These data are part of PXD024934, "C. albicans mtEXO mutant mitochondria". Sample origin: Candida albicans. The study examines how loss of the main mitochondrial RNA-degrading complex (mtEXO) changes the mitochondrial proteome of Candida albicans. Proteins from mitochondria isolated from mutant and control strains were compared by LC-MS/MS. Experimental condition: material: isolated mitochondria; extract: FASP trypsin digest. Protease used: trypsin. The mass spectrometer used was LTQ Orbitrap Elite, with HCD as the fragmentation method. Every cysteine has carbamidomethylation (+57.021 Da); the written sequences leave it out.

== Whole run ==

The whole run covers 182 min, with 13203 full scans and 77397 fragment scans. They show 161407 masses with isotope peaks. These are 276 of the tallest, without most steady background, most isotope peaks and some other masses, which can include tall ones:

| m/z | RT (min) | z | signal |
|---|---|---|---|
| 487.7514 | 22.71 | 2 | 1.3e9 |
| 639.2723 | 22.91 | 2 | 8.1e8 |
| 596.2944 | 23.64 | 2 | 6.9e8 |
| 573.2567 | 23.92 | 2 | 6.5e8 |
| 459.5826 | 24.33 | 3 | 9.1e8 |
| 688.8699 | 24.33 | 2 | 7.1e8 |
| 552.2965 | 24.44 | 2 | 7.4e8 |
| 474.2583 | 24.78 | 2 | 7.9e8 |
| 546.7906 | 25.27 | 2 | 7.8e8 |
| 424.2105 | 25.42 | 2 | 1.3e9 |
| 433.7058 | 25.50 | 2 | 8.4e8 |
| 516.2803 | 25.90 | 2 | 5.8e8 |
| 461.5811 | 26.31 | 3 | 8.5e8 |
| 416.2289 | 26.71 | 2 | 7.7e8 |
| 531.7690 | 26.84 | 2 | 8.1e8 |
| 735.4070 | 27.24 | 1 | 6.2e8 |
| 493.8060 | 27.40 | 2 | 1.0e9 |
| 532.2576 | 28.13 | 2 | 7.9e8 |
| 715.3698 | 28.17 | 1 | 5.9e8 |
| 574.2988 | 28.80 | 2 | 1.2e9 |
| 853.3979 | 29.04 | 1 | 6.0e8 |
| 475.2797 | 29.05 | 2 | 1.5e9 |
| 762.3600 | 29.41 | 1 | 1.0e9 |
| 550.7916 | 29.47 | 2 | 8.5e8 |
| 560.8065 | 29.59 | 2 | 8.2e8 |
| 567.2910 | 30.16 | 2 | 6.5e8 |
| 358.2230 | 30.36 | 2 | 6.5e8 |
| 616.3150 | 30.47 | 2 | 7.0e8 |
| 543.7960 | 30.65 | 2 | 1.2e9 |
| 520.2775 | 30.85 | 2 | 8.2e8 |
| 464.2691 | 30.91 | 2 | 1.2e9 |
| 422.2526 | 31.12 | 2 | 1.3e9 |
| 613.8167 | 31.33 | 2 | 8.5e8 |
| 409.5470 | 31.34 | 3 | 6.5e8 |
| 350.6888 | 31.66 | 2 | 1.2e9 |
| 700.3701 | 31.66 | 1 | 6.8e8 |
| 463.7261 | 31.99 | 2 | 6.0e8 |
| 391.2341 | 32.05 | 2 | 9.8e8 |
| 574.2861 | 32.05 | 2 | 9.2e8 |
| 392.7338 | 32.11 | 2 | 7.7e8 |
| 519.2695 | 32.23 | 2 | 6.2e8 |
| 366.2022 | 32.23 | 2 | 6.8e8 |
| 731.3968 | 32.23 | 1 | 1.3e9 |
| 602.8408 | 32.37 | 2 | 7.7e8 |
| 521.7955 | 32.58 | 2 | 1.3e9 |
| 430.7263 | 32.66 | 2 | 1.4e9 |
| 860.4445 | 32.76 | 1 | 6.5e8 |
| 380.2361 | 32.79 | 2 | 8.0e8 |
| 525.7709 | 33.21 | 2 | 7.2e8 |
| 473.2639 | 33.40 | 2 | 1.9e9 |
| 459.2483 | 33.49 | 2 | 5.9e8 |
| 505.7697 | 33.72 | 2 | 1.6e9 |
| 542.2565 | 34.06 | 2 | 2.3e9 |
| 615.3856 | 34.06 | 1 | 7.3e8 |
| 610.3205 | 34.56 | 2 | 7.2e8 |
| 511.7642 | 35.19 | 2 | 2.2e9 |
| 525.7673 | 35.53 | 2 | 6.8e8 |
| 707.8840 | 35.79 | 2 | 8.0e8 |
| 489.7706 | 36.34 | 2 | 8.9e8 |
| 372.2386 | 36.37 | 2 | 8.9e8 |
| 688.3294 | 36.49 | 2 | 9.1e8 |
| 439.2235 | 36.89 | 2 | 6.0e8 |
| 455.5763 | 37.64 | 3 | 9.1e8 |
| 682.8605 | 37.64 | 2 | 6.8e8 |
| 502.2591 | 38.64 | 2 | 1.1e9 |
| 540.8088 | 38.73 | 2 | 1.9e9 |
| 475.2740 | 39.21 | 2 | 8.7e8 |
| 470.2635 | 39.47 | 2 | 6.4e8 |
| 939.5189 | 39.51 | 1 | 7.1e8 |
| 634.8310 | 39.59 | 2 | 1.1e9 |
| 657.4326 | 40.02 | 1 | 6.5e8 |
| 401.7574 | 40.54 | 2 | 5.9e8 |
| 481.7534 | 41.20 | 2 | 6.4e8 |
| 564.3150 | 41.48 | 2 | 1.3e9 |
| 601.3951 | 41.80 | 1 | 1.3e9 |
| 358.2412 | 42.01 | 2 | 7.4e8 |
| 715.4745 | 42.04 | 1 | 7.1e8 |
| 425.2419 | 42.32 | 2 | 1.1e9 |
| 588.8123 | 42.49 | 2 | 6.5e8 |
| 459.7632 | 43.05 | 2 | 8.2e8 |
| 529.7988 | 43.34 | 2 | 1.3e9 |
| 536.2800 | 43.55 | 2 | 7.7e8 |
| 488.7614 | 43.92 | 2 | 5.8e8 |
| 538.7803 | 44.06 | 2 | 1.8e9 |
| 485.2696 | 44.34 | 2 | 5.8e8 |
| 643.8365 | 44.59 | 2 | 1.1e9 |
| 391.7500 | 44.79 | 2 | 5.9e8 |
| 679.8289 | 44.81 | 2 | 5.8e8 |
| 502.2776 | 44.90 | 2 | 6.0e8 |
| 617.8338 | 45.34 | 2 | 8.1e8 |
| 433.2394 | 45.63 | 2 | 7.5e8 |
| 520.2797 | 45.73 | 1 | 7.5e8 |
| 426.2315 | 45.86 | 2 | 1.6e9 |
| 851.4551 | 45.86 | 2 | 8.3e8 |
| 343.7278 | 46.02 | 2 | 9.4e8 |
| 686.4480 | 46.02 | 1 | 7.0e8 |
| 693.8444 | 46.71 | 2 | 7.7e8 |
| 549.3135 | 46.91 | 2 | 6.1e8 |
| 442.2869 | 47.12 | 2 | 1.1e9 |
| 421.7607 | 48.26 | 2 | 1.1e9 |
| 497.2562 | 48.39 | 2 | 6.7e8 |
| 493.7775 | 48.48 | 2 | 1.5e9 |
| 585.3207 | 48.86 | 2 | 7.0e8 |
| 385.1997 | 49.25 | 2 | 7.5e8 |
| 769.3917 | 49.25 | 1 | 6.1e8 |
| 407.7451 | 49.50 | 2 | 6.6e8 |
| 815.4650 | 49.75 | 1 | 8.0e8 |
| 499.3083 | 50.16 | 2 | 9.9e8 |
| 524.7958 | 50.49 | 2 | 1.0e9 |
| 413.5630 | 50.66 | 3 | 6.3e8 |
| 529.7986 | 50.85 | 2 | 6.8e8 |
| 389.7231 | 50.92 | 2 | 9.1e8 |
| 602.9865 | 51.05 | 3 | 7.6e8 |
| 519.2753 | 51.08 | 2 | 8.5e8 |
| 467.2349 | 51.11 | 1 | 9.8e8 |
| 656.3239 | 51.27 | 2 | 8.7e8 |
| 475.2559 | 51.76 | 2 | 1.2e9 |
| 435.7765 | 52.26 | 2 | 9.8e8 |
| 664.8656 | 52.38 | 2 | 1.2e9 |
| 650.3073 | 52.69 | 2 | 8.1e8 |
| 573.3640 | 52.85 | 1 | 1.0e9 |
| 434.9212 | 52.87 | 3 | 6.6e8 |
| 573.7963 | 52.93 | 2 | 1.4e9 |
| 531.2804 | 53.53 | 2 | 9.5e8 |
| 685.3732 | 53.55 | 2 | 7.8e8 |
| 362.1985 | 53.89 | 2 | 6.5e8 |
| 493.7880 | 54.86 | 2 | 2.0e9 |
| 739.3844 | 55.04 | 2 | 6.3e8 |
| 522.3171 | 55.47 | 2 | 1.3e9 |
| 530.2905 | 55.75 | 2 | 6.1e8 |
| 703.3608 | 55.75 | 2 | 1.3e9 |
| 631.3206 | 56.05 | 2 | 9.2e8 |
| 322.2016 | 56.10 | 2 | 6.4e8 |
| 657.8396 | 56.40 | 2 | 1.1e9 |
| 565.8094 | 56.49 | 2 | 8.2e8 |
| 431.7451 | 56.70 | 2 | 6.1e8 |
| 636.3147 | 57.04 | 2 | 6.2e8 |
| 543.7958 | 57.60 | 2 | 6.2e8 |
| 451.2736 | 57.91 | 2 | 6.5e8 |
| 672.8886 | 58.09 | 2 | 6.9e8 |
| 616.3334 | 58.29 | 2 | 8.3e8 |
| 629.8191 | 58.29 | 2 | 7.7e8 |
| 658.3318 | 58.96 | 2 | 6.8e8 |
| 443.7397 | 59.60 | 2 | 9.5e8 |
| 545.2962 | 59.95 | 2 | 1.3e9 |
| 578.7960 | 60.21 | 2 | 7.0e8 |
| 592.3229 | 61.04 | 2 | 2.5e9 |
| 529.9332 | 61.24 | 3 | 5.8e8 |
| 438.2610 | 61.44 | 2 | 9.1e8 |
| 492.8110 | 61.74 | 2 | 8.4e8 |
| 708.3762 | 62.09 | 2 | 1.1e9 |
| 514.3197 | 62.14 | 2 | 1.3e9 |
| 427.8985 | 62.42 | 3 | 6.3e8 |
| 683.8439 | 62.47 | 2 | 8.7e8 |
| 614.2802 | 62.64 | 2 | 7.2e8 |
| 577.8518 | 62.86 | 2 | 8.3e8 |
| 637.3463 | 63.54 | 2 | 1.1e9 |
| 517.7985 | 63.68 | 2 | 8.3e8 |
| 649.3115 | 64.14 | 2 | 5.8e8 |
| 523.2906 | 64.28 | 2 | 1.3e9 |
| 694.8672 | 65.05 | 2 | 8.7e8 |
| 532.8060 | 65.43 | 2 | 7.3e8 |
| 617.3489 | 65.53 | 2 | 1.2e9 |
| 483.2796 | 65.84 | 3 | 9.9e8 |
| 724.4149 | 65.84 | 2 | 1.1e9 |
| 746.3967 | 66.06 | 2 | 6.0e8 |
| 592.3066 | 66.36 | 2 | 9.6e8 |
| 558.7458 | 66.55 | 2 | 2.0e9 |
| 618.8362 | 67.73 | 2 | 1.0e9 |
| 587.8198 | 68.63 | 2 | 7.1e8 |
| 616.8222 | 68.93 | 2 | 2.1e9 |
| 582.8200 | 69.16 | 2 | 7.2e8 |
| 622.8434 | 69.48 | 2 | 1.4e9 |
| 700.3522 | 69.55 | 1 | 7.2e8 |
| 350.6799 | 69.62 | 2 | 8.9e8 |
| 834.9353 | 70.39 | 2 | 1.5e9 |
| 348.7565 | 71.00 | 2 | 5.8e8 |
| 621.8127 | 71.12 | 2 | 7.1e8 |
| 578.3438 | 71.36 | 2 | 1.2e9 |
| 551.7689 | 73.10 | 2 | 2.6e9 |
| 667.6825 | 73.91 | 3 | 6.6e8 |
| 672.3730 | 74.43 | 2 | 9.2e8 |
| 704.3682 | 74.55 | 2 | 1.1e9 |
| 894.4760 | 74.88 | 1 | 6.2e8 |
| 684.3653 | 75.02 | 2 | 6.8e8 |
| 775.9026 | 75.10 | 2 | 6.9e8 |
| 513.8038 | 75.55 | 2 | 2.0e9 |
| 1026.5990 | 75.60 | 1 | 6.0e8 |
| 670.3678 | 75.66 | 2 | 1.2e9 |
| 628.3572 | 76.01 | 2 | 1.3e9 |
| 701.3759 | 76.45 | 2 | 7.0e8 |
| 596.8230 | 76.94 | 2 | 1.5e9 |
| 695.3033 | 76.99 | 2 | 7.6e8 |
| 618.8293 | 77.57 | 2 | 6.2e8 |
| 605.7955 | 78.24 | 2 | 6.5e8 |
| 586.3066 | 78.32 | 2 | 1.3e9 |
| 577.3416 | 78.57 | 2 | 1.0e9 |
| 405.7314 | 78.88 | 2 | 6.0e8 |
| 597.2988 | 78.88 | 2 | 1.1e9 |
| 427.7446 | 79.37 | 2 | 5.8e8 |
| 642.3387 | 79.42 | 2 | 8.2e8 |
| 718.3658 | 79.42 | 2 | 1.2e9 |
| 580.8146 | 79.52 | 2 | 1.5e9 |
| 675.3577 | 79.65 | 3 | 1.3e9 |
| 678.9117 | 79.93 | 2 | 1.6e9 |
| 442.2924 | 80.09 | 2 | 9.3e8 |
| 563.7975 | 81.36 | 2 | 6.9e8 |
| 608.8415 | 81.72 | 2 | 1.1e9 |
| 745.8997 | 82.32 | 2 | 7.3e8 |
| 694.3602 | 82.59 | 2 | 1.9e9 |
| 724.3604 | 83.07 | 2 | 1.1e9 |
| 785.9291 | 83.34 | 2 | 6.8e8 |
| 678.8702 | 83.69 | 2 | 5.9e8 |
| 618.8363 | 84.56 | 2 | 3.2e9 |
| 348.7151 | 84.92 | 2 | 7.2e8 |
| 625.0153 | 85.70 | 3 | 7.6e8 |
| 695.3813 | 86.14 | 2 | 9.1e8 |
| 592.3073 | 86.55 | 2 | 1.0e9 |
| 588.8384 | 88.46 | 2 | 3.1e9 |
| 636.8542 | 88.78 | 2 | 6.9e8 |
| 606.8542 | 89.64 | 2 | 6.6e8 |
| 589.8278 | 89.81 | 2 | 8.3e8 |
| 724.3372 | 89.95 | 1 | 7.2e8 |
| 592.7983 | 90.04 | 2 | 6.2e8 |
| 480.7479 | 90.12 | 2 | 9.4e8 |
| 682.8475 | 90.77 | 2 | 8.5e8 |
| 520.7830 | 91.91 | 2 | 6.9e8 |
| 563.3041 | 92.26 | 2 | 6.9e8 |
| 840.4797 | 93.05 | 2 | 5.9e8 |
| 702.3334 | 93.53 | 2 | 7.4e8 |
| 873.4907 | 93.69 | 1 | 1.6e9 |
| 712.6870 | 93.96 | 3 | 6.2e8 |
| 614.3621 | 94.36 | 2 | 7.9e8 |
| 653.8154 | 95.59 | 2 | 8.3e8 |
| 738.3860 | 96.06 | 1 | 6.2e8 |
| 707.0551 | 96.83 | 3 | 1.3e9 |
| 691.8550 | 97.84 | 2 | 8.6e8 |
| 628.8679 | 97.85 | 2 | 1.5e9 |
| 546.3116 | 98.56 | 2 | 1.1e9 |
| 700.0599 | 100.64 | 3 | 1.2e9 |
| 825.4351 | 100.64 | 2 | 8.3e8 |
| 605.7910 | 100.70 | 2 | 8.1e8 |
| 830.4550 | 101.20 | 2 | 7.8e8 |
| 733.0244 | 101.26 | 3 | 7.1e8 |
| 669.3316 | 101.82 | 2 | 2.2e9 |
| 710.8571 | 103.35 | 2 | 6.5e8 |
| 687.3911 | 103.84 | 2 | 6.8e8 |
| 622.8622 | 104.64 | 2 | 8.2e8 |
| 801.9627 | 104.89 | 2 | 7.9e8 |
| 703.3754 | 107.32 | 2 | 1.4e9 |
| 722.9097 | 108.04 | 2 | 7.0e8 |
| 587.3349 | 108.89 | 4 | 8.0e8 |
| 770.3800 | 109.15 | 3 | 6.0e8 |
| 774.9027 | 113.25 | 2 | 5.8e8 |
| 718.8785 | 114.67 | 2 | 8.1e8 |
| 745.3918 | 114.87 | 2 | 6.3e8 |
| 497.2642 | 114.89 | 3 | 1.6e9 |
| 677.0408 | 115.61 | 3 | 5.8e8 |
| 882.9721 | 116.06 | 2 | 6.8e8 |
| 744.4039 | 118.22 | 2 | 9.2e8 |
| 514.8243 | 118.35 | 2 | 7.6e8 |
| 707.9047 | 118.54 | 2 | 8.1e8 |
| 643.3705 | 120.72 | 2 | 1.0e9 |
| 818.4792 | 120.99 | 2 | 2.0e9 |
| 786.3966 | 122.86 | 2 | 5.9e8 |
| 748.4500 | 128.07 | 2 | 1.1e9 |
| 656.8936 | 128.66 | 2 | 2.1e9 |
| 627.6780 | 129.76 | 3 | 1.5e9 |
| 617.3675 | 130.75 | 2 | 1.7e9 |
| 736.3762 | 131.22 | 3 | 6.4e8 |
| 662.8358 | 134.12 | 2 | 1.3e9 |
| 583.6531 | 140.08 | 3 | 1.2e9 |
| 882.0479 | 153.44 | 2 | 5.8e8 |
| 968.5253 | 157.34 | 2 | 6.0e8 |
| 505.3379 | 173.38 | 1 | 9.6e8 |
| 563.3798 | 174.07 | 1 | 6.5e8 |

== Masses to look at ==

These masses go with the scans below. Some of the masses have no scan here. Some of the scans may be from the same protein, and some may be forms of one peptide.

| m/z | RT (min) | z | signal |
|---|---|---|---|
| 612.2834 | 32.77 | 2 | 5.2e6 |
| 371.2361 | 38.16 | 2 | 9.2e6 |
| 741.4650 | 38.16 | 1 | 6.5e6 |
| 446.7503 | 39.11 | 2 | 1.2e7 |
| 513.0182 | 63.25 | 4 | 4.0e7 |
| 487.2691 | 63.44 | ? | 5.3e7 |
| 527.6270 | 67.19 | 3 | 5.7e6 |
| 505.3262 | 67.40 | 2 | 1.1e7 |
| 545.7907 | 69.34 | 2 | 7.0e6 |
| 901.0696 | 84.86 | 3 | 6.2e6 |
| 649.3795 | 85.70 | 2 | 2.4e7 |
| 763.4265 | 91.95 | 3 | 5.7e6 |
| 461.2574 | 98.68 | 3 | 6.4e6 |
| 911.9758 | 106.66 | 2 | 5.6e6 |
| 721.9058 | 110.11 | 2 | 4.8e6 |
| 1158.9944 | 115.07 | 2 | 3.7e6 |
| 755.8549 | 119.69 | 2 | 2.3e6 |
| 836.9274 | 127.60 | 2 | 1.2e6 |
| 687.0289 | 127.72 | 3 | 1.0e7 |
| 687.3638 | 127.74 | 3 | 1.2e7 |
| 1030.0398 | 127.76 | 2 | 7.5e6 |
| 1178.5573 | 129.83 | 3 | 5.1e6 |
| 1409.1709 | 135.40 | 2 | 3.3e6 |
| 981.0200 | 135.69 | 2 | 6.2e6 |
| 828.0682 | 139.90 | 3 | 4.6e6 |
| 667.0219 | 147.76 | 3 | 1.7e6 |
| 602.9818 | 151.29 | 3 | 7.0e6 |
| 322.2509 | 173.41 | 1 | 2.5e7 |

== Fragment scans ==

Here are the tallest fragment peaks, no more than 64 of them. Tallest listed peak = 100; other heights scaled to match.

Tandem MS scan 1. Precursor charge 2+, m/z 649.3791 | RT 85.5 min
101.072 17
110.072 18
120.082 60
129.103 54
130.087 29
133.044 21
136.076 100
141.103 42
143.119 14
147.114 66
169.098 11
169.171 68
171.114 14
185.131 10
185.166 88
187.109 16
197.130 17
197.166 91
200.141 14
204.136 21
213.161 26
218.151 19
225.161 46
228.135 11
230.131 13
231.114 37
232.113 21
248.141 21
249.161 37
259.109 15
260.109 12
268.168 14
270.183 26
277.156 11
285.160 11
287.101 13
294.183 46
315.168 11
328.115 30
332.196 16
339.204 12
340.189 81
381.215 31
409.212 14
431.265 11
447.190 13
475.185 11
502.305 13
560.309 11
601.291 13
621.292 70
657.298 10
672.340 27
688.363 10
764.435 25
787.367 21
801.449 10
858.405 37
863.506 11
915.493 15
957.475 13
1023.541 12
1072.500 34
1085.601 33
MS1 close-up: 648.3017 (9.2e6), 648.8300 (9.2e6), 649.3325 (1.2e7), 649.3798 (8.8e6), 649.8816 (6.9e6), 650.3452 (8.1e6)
ID: VIGLNLQQVEGK
Chance of being right: 99%
Marked peaks: 101.072 [imm(Q)]; 129.103 [y1-H2O]; 130.087 [y1-NH3]; 147.114 [y1]; 185.166 [a2]; 187.109 [y2-NH3]; 204.136 [y2]; 213.161 [b2]; 270.183 [b3]; 285.160 [int. GLN]; 315.168 [y3-H2O]; 560.309 [y5]; 688.363 [y6]; 801.449 [y7]; 915.493 [y8]; 1085.601 [y10]
Probably co-isolated: LYCVYVAVGQK, charge 2, m/z 650.35; its peaks: 277.156 [b2]; 332.196 [y3]; 431.265 [y4]; 502.305 [y5]; 764.435 [y7]; 863.506 [y8]; 1023.541 [y9]

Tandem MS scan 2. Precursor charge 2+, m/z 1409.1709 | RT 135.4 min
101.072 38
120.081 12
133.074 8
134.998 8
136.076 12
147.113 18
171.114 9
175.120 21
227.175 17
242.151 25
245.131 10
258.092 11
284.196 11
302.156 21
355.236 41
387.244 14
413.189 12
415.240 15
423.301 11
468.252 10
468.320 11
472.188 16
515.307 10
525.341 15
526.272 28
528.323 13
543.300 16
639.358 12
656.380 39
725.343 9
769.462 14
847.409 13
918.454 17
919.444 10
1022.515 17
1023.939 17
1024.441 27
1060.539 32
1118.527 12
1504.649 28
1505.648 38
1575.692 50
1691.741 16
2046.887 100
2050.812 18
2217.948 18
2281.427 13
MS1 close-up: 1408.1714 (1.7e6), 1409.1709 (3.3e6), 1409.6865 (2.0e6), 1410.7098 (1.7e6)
ID: LLQLMGIPCVDAPCEAEAQCAELAR selected as M+2
Chance of being right: 90%
Marked peaks: 101.072 [imm(Q)]; 171.114 [int. GI]; 175.120 [y1]; 227.175 [b2]; 242.151 [int. LQ]; 245.131 [int. LM]; 258.092 [int. PC]; 302.156 [int. LMG]; 355.236 [b3]; 415.240 [int. LMGI]; 468.320 [b4]; 472.188 [int. PCVD]; 639.358 [b6-NH3]; 656.380 [b6]; 769.462 [b7]; 847.409 [y7]; 918.454 [y8]; 1023.939 [y18²⁺]; 1024.441 [y18²⁺ iso1]; 1118.527 [y10]; 1504.649 [y13]; 1505.648 [y13 iso1]; 1575.692 [y14]; 2046.887 [y18]

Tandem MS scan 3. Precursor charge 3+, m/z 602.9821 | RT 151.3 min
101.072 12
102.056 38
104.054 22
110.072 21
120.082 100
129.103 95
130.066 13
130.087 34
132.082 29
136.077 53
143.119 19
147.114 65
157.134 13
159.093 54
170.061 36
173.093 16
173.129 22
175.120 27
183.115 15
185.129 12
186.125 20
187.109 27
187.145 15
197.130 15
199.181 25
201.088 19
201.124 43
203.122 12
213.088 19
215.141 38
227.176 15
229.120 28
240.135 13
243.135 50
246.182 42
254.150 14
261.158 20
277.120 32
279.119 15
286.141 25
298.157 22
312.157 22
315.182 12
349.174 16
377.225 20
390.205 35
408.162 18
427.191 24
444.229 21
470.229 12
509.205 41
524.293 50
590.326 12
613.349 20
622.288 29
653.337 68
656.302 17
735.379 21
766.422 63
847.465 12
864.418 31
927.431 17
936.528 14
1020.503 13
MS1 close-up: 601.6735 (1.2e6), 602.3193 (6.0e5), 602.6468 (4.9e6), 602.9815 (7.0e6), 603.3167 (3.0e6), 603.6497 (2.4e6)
ID: WKEPDVDGLIEFMVK selected as M+1
Chance of being right: 99%
Marked peaks: 102.056 [imm(E)]; 104.054 [imm(M)]; 120.082 [imm(F)]; 129.103 [y1-H2O]; 130.087 [y1-NH3]; 147.114 [y1]; 159.093 [imm(W)]; 246.182 [y2]; 286.141 [int. DGL]; 298.157 [b2-NH3]; 312.157 [int. PDV]; 315.182 [b2]; 377.225 [y3]; 390.205 [int. IEF]; 408.162 [int. EFM]; 427.191 [b7-NH3²⁺]; 444.229 [b3]; 470.229 [int. KEPD]; 524.293 [y4]; 653.337 [y5]; 656.302 [b5]; 766.422 [y6]; 927.431 [b8]; 936.528 [y8]

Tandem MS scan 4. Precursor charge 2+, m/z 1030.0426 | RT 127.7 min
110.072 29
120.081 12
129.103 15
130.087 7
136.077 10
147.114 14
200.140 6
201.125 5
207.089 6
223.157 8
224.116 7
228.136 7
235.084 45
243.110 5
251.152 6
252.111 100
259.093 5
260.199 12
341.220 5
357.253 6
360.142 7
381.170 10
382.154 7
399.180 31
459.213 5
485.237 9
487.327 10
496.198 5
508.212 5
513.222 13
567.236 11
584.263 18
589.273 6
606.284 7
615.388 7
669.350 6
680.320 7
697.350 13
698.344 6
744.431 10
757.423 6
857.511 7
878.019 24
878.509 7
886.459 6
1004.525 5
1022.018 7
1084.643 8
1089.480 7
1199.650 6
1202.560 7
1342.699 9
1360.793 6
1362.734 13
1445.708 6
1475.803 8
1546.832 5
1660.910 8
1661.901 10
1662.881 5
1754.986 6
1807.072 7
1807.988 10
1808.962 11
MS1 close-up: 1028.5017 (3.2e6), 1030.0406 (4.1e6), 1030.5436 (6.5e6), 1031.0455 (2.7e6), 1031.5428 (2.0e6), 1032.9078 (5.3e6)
ID: NHFNALYDNLLEQNLLK
Chance of being right: 99%
Marked peaks: 110.072 [imm(H)]; 120.081 [imm(F)]; 129.103 [y1-H2O]; 130.087 [y1-NH3]; 136.077 [imm(Y)]; 147.114 [y1]; 200.140 [int. NL-CO]; 224.116 [a2]; 228.136 [int. NL]; 235.084 [b2-NH3]; 243.110 [int. QN]; 252.111 [b2]; 260.199 [y2]; 341.220 [int. NLL]; 381.170 [b3-H2O]; 382.154 [b3-NH3]; 399.180 [b3]; 485.237 [int. LEQN]; 487.327 [y4]; 496.198 [b4-NH3]; 513.222 [b4]; 567.236 [b5-NH3]; 584.263 [b5]; 615.388 [y5]; 669.350 [a6]; 680.320 [b6-NH3]; 697.350 [b6]; 744.431 [y6]; 857.511 [y7]; 1084.643 [y9]; 1089.480 [b9]; 1202.560 [b10]; 1362.734 [y11]; 1475.803 [y12]; 1660.910 [y14]; 1661.901 [y14 iso1]; 1807.988 [y15]

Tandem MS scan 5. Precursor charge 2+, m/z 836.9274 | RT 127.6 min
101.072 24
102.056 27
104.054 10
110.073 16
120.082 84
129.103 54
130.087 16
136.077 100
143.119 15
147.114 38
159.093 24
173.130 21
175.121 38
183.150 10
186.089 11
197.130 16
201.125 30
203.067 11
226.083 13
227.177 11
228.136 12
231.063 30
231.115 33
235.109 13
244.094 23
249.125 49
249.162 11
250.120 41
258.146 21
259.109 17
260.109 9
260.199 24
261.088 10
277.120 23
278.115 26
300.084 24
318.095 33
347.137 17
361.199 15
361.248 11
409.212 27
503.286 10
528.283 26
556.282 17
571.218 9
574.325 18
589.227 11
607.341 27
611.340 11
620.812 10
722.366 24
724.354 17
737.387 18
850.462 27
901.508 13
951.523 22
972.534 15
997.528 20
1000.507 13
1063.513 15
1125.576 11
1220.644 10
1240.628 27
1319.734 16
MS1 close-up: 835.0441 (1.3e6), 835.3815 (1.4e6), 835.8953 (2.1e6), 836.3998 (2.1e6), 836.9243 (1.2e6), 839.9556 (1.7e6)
ID: EFENSLLTYANELK selected as M+2
Chance of being right: 98%
Marked peaks: 102.056 [a1]; 120.082 [imm(F)]; 129.103 [y1-H2O]; 130.087 [y1-NH3]; 136.077 [imm(Y)]; 147.114 [y1]; 249.125 [a2]; 259.109 [b2-H2O]; 260.199 [y2]; 277.120 [b2]; 503.286 [y4]; 574.325 [y5]; 589.227 [b5-H2O]; 737.387 [y6]; 951.523 [y8]

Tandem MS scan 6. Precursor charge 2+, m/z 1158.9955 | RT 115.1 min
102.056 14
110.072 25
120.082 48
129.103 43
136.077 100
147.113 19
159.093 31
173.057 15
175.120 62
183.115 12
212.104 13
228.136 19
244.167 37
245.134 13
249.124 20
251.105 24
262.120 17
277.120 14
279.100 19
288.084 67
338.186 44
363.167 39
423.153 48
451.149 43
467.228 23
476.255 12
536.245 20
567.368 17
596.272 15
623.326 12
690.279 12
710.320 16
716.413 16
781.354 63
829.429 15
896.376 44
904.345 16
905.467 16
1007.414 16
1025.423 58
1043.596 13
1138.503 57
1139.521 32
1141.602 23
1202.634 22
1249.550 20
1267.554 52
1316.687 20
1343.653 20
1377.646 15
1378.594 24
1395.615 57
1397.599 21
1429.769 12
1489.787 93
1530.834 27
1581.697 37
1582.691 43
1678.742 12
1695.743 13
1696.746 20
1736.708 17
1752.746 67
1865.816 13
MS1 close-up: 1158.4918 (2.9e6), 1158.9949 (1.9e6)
ID: GDDYIGNWQEIEDANEEYR selected as M+1
Chance of being right: 99%
Marked peaks: 102.056 [imm(E)]; 136.077 [imm(Y)]; 159.093 [imm(W)]; 173.057 [b2]; 175.120 [y1]; 251.105 [int. DY-CO]; 279.100 [int. DY]; 288.084 [b3]; 338.186 [y2]; 423.153 [a4]; 451.149 [b4]; 467.228 [y3]; 596.272 [y4]; 710.320 [y5]; 781.354 [y6]; 896.376 [y7]; 904.345 [b8-NH3]; 1007.414 [y8-H2O]; 1025.423 [y8]; 1138.503 [y9]; 1249.550 [y10-H2O]; 1267.554 [y10]; 1378.594 [y11-NH3]; 1395.615 [y11]; 1581.697 [y12]; 1582.691 [y12 iso1]; 1695.743 [y13]; 1696.746 [y13 iso1]; 1752.746 [y14]

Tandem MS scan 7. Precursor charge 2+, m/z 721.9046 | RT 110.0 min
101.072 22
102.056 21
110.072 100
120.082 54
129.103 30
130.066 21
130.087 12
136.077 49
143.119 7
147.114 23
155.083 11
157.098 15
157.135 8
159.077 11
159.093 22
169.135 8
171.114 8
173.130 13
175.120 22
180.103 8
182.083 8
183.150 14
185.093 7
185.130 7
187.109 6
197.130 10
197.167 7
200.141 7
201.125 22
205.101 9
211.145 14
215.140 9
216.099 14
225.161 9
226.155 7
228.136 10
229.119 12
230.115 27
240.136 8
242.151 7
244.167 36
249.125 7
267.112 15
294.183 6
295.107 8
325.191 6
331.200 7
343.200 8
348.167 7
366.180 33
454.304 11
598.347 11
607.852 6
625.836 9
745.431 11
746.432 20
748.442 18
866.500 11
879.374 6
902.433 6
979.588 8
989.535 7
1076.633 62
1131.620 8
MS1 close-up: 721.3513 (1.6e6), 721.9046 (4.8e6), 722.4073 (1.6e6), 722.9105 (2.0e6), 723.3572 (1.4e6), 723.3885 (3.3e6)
ID: VEHPLFANFVLR selected as M+1
Chance of being right: 70%
Marked peaks: 102.056 [imm(E)]; 110.072 [imm(H)]; 120.082 [imm(F)]; 175.120 [y1]; 201.125 [a2]; 229.119 [b2]; 348.167 [b3-H2O]; 366.180 [b3]; 625.836 [b11-NH3²⁺]; 866.500 [y7]; 979.588 [y8]; 1076.633 [y9]

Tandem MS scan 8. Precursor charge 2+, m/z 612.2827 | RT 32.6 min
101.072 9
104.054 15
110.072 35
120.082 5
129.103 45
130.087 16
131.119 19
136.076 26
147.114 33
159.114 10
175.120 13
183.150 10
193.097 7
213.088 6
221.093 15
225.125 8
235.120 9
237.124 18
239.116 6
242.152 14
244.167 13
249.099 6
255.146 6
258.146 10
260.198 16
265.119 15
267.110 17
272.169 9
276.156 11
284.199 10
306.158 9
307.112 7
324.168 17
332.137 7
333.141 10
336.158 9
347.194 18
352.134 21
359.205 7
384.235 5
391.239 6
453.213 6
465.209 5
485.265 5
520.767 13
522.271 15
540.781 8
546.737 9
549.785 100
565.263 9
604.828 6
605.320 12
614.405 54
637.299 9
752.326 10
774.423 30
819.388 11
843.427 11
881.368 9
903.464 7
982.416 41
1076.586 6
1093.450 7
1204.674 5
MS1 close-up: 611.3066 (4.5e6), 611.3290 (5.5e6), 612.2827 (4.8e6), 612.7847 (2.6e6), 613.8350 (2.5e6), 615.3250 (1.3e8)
ID: IQTEDDYSPR
Chance of being right: 99%
Marked peaks: 101.072 [imm(Q)]; 136.076 [imm(Y)]; 175.120 [y1]; 225.125 [b2-NH3]; 242.152 [b2]; 255.146 [y2-NH3]; 359.205 [y3]; 522.271 [y4]; 546.737 [y9-H2O²⁺]; 637.299 [y5]; 752.326 [y6]; 881.368 [y7]; 982.416 [y8]; 1093.450 [y9-NH3]

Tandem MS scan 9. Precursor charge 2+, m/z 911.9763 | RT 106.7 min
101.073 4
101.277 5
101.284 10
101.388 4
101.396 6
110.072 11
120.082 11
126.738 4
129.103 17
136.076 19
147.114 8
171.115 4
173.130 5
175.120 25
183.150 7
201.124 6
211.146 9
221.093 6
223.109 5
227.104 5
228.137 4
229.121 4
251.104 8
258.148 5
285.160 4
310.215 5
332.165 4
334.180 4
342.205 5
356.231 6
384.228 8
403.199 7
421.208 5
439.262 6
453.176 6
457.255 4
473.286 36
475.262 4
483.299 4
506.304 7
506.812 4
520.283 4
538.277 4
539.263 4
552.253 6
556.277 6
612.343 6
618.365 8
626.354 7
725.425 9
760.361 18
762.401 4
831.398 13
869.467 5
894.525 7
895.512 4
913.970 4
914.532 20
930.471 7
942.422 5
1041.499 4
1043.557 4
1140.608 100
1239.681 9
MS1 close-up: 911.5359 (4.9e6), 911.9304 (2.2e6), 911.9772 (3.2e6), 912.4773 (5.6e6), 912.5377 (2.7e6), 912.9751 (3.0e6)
ID: YGLSYVPLVAPATSNDR
Chance of being right: 99%
Marked peaks: 136.076 [imm(Y)]; 175.120 [y1]; 221.093 [b2]; 258.148 [int. GLS]; 310.215 [int. VPL]; 334.180 [b3]; 403.199 [b4-H2O]; 421.208 [b4]; 760.361 [y7]; 831.398 [y8]; 930.471 [y9]; 1043.557 [y10]; 1140.608 [y11]; 1239.681 [y12]

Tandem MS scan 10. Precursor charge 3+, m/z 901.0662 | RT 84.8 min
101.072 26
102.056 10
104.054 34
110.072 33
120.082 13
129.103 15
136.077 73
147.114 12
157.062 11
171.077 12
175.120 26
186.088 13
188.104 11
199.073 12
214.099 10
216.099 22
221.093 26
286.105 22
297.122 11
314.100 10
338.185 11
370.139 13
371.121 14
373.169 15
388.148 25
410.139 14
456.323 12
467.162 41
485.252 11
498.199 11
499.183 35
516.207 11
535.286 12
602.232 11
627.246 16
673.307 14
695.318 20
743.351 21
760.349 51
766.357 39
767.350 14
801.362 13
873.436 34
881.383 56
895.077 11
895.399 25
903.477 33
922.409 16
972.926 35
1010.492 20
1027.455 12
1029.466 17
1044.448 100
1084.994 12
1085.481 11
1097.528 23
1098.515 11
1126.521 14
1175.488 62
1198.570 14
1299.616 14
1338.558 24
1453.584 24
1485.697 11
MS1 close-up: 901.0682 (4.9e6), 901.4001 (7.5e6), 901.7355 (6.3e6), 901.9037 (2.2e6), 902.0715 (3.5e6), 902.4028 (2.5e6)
ID: QSDGQQLTNEDGETTSHLSGMFYR
Chance of being right: 99%
Marked peaks: 101.072 [a1]; 102.056 [imm(E)]; 104.054 [imm(M)]; 110.072 [imm(H)]; 120.082 [imm(F)]; 136.077 [imm(Y)]; 175.120 [y1]; 186.088 [int. GQ]; 188.104 [a2]; 199.073 [b2-NH3]; 216.099 [b2]; 314.100 [b3-NH3]; 338.185 [y2]; 370.139 [b4-H2O]; 371.121 [b4-NH3]; 388.148 [b4]; 485.252 [y3]; 498.199 [b5-H2O]; 499.183 [b5-NH3]; 516.207 [b5]; 627.246 [b6-NH3]; 673.307 [y5]; 743.351 [y13²⁺]; 760.349 [y6]; 873.436 [y7]; 895.077 [precursor-H2O³⁺]; 895.399 [precursor-NH3³⁺]; 922.409 [y16²⁺]; 972.926 [y17²⁺]; 1010.492 [y8]; 1029.466 [y18²⁺]; 1084.994 [y19-NH3²⁺]; 1097.528 [y9]; 1198.570 [y10]; 1299.616 [y11]; 1485.697 [y13]

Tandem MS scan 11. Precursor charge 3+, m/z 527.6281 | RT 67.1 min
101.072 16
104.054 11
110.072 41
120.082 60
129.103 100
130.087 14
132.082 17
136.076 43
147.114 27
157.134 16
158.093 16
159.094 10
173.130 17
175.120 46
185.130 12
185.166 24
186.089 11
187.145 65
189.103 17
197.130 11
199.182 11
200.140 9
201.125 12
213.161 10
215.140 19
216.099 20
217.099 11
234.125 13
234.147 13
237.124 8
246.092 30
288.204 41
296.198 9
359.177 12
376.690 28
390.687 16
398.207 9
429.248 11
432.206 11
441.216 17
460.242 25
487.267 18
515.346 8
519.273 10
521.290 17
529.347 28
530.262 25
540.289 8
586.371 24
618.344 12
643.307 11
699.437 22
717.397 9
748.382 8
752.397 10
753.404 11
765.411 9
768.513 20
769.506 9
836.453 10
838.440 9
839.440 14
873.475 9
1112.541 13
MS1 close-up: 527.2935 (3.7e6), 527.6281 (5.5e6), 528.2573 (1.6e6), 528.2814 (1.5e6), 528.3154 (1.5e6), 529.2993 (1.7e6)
ID: IEREDHTLANLLR selected as M+1
Chance of being right: 99%
Marked peaks: 110.072 [imm(H)]; 158.093 [y1-NH3]; 175.120 [y1]; 215.140 [a2]; 288.204 [y2]; 390.687 [b6²⁺]; 432.206 [b7-H2O²⁺]; 521.290 [precursor-H2O³⁺]; 586.371 [y5]; 643.307 [b5]

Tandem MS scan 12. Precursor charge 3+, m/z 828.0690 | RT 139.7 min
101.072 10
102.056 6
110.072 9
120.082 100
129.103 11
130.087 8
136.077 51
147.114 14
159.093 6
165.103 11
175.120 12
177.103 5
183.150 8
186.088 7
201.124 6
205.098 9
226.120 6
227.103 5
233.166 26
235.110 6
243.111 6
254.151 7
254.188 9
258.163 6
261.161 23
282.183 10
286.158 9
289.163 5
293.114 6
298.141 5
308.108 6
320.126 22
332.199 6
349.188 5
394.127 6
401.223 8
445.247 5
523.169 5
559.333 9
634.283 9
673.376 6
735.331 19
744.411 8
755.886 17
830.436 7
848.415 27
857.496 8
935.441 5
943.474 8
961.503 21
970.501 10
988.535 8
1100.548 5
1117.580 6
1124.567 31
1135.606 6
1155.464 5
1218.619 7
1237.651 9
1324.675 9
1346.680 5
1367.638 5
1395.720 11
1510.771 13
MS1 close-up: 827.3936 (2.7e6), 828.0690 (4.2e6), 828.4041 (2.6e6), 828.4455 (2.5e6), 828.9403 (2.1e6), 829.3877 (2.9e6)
ID: FGDFGGQYVPEALHTCLAELEK selected as M+1
Chance of being right: 60%
Marked peaks: 101.072 [imm(Q)]; 102.056 [imm(E)]; 110.072 [imm(H)]; 120.082 [imm(F)]; 129.103 [y1-H2O]; 130.087 [y1-NH3]; 136.077 [imm(Y)]; 147.114 [y1]; 177.103 [a2]; 205.098 [b2]; 243.111 [int. GGQ]; 286.158 [y5-H2O²⁺]; 298.141 [int. PEA]; 320.126 [b3]; 755.886 [y13²⁺]; 1100.548 [y9]; 1510.771 [y13]

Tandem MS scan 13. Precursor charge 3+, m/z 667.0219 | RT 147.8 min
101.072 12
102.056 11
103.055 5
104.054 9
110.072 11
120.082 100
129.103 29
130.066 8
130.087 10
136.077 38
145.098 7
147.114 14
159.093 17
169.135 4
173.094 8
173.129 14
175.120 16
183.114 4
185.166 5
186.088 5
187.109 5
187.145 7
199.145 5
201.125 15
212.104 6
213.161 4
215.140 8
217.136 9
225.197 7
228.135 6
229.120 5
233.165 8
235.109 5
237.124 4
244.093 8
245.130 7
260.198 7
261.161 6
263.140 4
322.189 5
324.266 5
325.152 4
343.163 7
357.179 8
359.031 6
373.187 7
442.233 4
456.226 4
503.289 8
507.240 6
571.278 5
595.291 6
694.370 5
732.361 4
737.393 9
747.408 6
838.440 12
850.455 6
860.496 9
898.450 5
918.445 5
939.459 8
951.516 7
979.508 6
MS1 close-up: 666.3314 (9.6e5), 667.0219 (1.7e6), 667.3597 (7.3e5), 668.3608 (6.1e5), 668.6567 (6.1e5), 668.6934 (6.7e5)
ID: SLKEFENSLLTYANELK
Chance of being right: 90%
Marked peaks: 102.056 [imm(E)]; 120.082 [imm(F)]; 129.103 [y1-H2O]; 130.087 [y1-NH3]; 136.077 [imm(Y)]; 147.114 [y1]; 173.129 [a2]; 183.114 [b2-H2O]; 186.088 [int. AN]; 187.145 [int. LT-CO]; 201.125 [b2]; 215.140 [int. LT]; 235.109 [int. YA]; 244.093 [int. EN]; 260.198 [y2]; 357.179 [int. NEL]; 503.289 [y4]; 737.393 [y6]; 838.440 [y7]; 918.445 [b16-NH3²⁺]; 951.516 [y8]

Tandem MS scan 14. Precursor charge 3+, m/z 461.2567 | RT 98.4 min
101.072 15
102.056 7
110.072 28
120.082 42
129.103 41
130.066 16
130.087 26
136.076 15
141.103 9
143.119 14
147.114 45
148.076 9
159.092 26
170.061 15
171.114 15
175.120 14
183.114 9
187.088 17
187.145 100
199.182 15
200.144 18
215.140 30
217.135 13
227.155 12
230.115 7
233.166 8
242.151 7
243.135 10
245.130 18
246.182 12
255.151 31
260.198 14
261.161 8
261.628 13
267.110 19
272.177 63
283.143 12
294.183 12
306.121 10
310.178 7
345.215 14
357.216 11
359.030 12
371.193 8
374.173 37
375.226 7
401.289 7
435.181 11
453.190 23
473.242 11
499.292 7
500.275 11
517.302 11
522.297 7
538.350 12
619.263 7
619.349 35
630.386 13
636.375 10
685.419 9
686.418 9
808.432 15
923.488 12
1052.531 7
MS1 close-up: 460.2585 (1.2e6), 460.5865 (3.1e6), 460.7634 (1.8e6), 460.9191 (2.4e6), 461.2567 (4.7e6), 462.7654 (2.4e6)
ID: HEWPSLIQELK selected as M+2
Chance of being right: 90%
Marked peaks: 101.072 [imm(Q)]; 102.056 [imm(E)]; 110.072 [imm(H)]; 129.103 [y1-H2O]; 130.087 [y1-NH3]; 147.114 [y1]; 159.092 [imm(W)]; 260.198 [y2]; 267.110 [b2]; 371.193 [int. IQE]; 435.181 [b3-H2O]; 453.190 [b3]; 499.292 [y4-H2O]; 500.275 [y4-NH3]; 517.302 [y4]; 619.263 [b5-H2O]; 630.386 [y5]

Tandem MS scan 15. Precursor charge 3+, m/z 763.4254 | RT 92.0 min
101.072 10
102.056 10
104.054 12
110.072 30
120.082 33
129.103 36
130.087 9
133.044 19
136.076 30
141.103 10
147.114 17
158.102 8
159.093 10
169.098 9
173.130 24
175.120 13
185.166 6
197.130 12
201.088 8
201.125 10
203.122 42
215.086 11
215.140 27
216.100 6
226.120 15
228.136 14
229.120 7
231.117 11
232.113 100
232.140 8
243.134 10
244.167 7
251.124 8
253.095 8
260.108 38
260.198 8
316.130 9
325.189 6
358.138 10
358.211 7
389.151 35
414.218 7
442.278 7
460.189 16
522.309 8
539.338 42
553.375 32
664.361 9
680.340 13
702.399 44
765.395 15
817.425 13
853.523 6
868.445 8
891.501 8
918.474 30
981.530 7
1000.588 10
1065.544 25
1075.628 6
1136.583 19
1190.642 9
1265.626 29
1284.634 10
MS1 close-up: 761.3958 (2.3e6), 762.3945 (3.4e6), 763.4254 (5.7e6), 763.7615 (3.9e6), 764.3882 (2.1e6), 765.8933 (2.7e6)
ID: MVENNIKPVYVFDGKPPVLK selected as M+1
Chance of being right: 65%
Not ruled out: MVENN[Deamidated]IKPVYVFDGKPPVLK, probability 10%; MVEN[Deamidated]NIKPVYVFDGKPPVLK, probability 10%
Marked peaks, taking the likeliest candidate: 102.056 [imm(E)]; 104.054 [imm(M)]; 120.082 [imm(F)]; 129.103 [y1-H2O]; 130.087 [y1-NH3]; 136.076 [imm(Y)]; 147.114 [y1]; 203.122 [a2]; 231.117 [b2]; 260.198 [y2]; 553.375 [y5]; 853.523 [y8]; 1000.588 [y9]

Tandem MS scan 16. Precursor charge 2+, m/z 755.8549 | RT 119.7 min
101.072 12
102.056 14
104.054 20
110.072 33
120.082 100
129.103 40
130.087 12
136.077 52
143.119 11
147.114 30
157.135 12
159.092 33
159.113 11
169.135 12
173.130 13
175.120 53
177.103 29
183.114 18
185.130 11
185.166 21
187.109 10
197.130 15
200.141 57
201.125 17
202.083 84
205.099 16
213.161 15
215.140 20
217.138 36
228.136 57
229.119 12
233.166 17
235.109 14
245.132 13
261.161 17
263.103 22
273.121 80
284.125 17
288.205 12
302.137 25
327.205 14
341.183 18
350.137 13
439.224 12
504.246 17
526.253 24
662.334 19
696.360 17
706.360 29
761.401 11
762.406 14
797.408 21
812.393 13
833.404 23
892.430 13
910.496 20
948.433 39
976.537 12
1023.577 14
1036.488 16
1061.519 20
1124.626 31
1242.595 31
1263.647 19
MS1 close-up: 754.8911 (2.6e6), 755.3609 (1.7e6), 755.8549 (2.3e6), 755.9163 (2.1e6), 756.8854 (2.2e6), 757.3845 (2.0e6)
ID: GFEDAVADPEFWK
Chance of being right: 25%
Marked peaks: 102.056 [imm(E)]; 120.082 [imm(F)]; 129.103 [y1-H2O]; 130.087 [y1-NH3]; 147.114 [y1]; 159.092 [imm(W)]; 177.103 [a2]; 205.099 [b2]; 706.360 [y5]; 892.430 [y7]
Probably co-isolated: SNAITLLTGISYEK, charge 2, m/z 755.42; its peaks: 202.083 [b2]; 273.121 [b3]; 526.253 [y4]; 696.360 [y6]; 797.408 [y7]; 1023.577 [y9]; 1124.626 [y10]

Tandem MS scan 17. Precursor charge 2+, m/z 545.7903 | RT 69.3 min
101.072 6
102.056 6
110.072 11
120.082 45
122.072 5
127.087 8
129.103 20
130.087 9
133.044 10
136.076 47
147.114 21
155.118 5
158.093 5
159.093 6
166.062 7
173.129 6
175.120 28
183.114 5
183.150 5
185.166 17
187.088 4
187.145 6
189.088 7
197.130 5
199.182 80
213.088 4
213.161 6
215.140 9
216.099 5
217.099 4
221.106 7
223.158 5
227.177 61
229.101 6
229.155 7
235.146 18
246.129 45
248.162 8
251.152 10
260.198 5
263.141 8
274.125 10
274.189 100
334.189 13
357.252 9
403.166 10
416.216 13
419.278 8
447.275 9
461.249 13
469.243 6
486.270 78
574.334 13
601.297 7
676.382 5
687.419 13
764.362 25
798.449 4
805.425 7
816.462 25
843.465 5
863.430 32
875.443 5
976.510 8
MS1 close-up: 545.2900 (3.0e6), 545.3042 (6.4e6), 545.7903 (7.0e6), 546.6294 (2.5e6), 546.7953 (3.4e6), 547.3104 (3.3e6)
ID: CLELLSQAR selected as M+1
Chance of being right: 90%
Marked peaks: 101.072 [imm(Q)]; 102.056 [imm(E)]; 133.044 [a1]; 158.093 [y1-NH3]; 175.120 [y1]; 246.129 [a2]; 274.125 [b2]; 403.166 [b3]; 461.249 [y4]; 574.334 [y5]; 687.419 [y6]; 798.449 [y7-H2O]; 816.462 [y7]

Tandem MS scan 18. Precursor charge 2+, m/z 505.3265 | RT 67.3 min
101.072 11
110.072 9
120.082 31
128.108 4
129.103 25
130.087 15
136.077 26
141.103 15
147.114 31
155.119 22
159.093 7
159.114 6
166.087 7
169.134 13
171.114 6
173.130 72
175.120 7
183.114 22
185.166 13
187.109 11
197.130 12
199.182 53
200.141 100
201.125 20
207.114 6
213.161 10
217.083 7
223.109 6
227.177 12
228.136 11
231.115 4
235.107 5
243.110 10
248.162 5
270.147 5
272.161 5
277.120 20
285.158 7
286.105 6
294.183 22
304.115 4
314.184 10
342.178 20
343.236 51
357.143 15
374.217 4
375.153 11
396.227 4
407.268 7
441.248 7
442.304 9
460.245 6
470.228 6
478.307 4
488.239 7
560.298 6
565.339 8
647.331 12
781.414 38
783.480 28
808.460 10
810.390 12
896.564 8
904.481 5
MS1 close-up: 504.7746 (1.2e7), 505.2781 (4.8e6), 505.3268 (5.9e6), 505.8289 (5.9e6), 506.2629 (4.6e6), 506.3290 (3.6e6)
ID: ILGANVVPVK
Chance of being right: 99%
Marked peaks: 129.103 [y1-H2O]; 130.087 [y1-NH3]; 147.114 [y1]; 199.182 [a2]; 227.177 [b2]; 243.110 [int. GAN]; 285.158 [int. ANV]; 342.178 [int. GANV]; 343.236 [y3]; 442.304 [y4]; 783.480 [y8]; 896.564 [y9]

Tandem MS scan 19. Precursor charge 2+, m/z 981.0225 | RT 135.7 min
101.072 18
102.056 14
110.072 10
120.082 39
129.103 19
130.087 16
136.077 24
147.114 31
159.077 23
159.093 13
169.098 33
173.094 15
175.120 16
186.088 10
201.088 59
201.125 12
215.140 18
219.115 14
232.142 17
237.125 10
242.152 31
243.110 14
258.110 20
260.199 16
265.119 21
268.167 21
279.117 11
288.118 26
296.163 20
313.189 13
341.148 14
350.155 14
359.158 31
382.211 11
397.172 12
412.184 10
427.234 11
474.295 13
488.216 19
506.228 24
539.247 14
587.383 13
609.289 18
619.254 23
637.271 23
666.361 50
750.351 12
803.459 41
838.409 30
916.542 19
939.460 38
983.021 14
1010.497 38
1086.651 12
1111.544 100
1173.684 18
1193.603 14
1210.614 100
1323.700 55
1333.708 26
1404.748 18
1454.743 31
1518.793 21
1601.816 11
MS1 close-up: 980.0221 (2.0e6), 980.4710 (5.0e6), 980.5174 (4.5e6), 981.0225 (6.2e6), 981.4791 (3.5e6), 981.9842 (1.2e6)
ID: EALQNACSGLISELDVIK selected as M+1
Chance of being right: 90%
Marked peaks: 101.072 [imm(Q)]; 102.056 [a1]; 129.103 [y1-H2O]; 130.087 [y1-NH3]; 147.114 [y1]; 173.094 [a2]; 201.088 [b2]; 260.199 [y2]; 296.163 [b3-H2O]; 313.189 [int. ALQ]; 427.234 [int. ALQN]; 474.295 [y4]; 539.247 [b5-NH3]; 587.383 [y5]; 803.459 [y7]; 916.542 [y8]; 1086.651 [y10]; 1173.684 [y11]; 1333.708 [y12]; 1404.748 [y13]; 1518.793 [y14]

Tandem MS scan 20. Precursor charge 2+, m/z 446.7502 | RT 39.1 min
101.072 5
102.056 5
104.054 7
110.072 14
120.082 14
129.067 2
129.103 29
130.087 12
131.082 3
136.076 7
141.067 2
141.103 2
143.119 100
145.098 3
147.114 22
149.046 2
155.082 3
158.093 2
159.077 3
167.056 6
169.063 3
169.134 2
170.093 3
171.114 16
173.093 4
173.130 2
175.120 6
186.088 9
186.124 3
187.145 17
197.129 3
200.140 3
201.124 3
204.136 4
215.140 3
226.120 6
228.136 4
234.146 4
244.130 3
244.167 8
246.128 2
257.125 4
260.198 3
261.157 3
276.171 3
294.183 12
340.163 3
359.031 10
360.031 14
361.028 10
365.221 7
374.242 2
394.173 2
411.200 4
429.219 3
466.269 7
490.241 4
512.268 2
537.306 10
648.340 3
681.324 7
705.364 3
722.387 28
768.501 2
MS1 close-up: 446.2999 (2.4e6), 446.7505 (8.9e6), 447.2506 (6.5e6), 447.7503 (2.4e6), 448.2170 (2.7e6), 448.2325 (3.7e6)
ID: GIGQATAFK
Chance of being right: 99%
Marked peaks: 101.072 [imm(Q)]; 120.082 [imm(F)]; 129.103 [y1-H2O]; 130.087 [y1-NH3]; 143.119 [a2]; 145.098 [int. AT-CO]; 147.114 [y1]; 155.082 [int. AT-H2O]; 158.093 [int. GQ-CO]; 171.114 [b2]; 173.093 [int. AT]; 186.088 [int. GQ]; 200.140 [a3]; 226.120 [int. ATA-H2O]; 228.136 [b3]; 244.130 [int. ATA]; 257.125 [int. GQA]; 276.171 [y2-H2O]; 294.183 [y2]; 365.221 [y3]; 466.269 [y4]; 537.306 [y5]; 648.340 [y6-NH3]; 705.364 [y7-NH3]; 722.387 [y7]

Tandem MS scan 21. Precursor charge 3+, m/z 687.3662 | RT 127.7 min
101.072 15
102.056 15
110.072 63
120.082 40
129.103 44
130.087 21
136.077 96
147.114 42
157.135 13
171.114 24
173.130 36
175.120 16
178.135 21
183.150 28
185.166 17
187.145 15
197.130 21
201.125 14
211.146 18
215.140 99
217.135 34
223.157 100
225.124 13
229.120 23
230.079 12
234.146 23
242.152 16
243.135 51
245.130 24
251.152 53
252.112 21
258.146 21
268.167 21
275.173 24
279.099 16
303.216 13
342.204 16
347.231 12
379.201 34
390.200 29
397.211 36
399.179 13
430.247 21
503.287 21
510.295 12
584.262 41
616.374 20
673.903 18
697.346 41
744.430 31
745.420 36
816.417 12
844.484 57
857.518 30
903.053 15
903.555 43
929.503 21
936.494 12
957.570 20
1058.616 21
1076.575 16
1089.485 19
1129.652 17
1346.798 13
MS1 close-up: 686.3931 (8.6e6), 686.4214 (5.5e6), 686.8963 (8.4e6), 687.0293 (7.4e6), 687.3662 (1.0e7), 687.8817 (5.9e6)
ID: NHFNALYDNLLEQNLLK selected as M+1
Chance of being right: 98%
Marked peaks: 101.072 [imm(Q)]; 102.056 [imm(E)]; 110.072 [imm(H)]; 120.082 [imm(F)]; 129.103 [y1-H2O]; 130.087 [y1-NH3]; 136.077 [imm(Y)]; 147.114 [y1]; 187.145 [y3²⁺]; 252.112 [b2]; 399.179 [b3]; 584.262 [b5]; 697.346 [b6]; 744.430 [y6]; 857.518 [y7]; 1089.485 [b9]

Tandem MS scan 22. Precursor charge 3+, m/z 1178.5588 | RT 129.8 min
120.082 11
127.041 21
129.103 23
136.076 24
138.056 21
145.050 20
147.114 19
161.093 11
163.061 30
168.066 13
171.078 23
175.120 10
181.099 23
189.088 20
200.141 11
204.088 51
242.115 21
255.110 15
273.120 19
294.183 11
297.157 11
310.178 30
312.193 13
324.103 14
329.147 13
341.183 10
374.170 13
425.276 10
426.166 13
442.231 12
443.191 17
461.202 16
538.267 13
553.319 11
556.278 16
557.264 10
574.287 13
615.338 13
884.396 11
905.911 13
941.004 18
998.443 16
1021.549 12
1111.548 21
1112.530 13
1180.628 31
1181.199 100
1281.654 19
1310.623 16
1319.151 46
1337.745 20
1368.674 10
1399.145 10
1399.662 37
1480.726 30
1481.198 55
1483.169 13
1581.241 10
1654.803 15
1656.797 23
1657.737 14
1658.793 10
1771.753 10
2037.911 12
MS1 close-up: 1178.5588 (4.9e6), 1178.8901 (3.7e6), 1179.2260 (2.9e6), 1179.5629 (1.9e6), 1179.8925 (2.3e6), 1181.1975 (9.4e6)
ID: TSANSIYCPTILQAELDCQSGILNSEDKDYK
Chance of being right: 99%
Marked peaks: 129.103 [y1-H2O]; 136.076 [imm(Y)]; 147.114 [y1]; 161.093 [a2]; 171.078 [b2-H2O]; 189.088 [b2]; 242.115 [b3-H2O]; 255.110 [int. SAN-H2O]; 273.120 [int. SAN]; 294.183 [int. PTI-H2O]; 310.178 [y2]; 312.193 [int. PTI]; 329.147 [int. QAE]; 374.170 [b4]; 425.276 [int. PTIL]; 442.231 [int. LQAE]; 443.191 [b5-H2O]; 461.202 [b5]; 556.278 [b6-H2O]; 557.264 [b6-NH3]; 574.287 [b6]; 884.396 [y7]; 998.443 [y8]; 1111.548 [y9]; 1281.654 [y11]; 1310.623 [y23-NH3²⁺]; 1319.151 [y23²⁺]; 1368.674 [y12]; 1399.145 [y24²⁺]; 2037.911 [b18]

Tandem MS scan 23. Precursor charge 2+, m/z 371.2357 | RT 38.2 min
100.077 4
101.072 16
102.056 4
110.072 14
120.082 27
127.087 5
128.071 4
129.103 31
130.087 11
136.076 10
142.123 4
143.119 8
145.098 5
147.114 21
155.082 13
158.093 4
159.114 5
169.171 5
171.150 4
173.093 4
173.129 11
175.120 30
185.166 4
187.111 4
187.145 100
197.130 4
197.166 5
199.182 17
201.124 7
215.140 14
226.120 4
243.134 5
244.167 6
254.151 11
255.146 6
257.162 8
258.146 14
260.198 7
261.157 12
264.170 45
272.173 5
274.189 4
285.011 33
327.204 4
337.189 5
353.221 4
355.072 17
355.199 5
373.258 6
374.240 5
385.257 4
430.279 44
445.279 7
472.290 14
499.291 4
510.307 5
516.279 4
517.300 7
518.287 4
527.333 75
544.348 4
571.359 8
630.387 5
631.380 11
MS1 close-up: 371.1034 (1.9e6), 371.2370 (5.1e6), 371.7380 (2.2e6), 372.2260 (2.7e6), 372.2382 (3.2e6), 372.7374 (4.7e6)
ID: TLPGVVR
Chance of being right: 99%
Marked peaks: 127.087 [int. PG-CO]; 155.082 [int. PG]; 158.093 [y1-NH3]; 175.120 [y1]; 187.145 [a2]; 197.130 [b2-H2O]; 215.140 [b2]; 254.151 [int. PGV]; 257.162 [y2-NH3]; 264.170 [y5²⁺]; 274.189 [y2]; 353.221 [int. PGVV]; 373.258 [y3]; 430.279 [y4]; 510.307 [y5-NH3]; 527.333 [y5]

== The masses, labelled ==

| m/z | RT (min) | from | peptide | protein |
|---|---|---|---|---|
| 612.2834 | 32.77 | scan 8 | IQTEDDYSPR | RPB11 |
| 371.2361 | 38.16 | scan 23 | TLPGVVR | AIP5 |
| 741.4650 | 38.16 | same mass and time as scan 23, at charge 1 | TLPGVVR | AIP5 |
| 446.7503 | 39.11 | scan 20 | GIGQATAFK | RAD27 |
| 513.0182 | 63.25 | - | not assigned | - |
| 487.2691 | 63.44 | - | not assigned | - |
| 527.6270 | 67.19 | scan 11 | IEREDHTLANLLR selected as M+1 | RPB11 |
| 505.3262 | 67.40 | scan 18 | ILGANVVPVK | TRP5 |
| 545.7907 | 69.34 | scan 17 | CLELLSQAR selected as M+1 | TRP5 |
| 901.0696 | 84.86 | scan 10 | QSDGQQLTNEDGETTSHLSGMFYR | RAD27 |
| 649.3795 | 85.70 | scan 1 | VIGLNLQQVEGK | RPN6 |
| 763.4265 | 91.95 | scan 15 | MVENNIKPVYVFDGKPPVLK selected as M+1 (uncertain) | RAD27 |
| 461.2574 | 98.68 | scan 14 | HEWPSLIQELK selected as M+2 | - |
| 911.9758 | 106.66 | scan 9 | YGLSYVPLVAPATSNDR | TRP5 |
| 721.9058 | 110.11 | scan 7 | VEHPLFANFVLR selected as M+1 (uncertain) | RPB11, if the peptide is right |
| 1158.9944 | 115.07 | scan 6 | GDDYIGNWQEIEDANEEYR selected as M+1 | AIP5 |
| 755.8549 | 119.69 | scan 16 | GFEDAVADPEFWK (only a guess) | TRP5, if the peptide is right |
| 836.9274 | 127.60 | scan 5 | EFENSLLTYANELK selected as M+2 | RPN6 |
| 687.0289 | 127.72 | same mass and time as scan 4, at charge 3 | NHFNALYDNLLEQNLLK | RPN6 |
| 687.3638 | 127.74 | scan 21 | NHFNALYDNLLEQNLLK selected as M+1 | RPN6 |
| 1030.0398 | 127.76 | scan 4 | NHFNALYDNLLEQNLLK | RPN6 |
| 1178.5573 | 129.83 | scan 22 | TSANSIYCPTILQAELDCQSGILNSEDKDYK | RPN6 |
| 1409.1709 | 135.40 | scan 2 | LLQLMGIPCVDAPCEAEAQCAELAR selected as M+2 | RAD27 |
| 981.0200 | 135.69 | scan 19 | EALQNACSGLISELDVIK selected as M+1 | RPB11 |
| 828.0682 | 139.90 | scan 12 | FGDFGGQYVPEALHTCLAELEK selected as M+1 (uncertain) | TRP5, if the peptide is right |
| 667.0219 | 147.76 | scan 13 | SLKEFENSLLTYANELK | RPN6 |
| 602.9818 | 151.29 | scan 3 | WKEPDVDGLIEFMVK selected as M+1 | RAD27 |
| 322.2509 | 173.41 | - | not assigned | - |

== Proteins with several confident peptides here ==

- Scans 1, 4, 5, 13, 21 and 22: 5 peptides of Proteasome regulatory particle lid subunit (RPN6, A0A1D8PLW8). These scans cover residues 209-239, 311-327, 334-350 and 366-377 of its 435 residues.
- Scans 2, 3, 10, 15 and 20: 5 peptides of Flap endonuclease 1 (RAD27, Q5A6K8). These scans cover residues 48-71, 75-94, 145-169, 241-249 and 301-315 of its 372 residues.
- Scans 6 and 23: 2 peptides of Uncharacterized protein (AIP5, A0A1D8PPH3). These scans cover residues 862-887 of its 896 residues.
- Scans 8, 11 and 19: 3 peptides of DNA-directed RNA polymerase II core subunit (RPB11, A0A1D8PCD0). These scans cover residues 35-47 and 75-102 of its 124 residues. Scan 7 may belong here too.
- Scans 9, 17 and 18: 3 peptides of Tryptophan synthase (TRP5, A0A1D8PMH6). These scans cover residues 82-90, 147-163 and 442-451 of its 702 residues. Scans 12 and 16 may belong here too.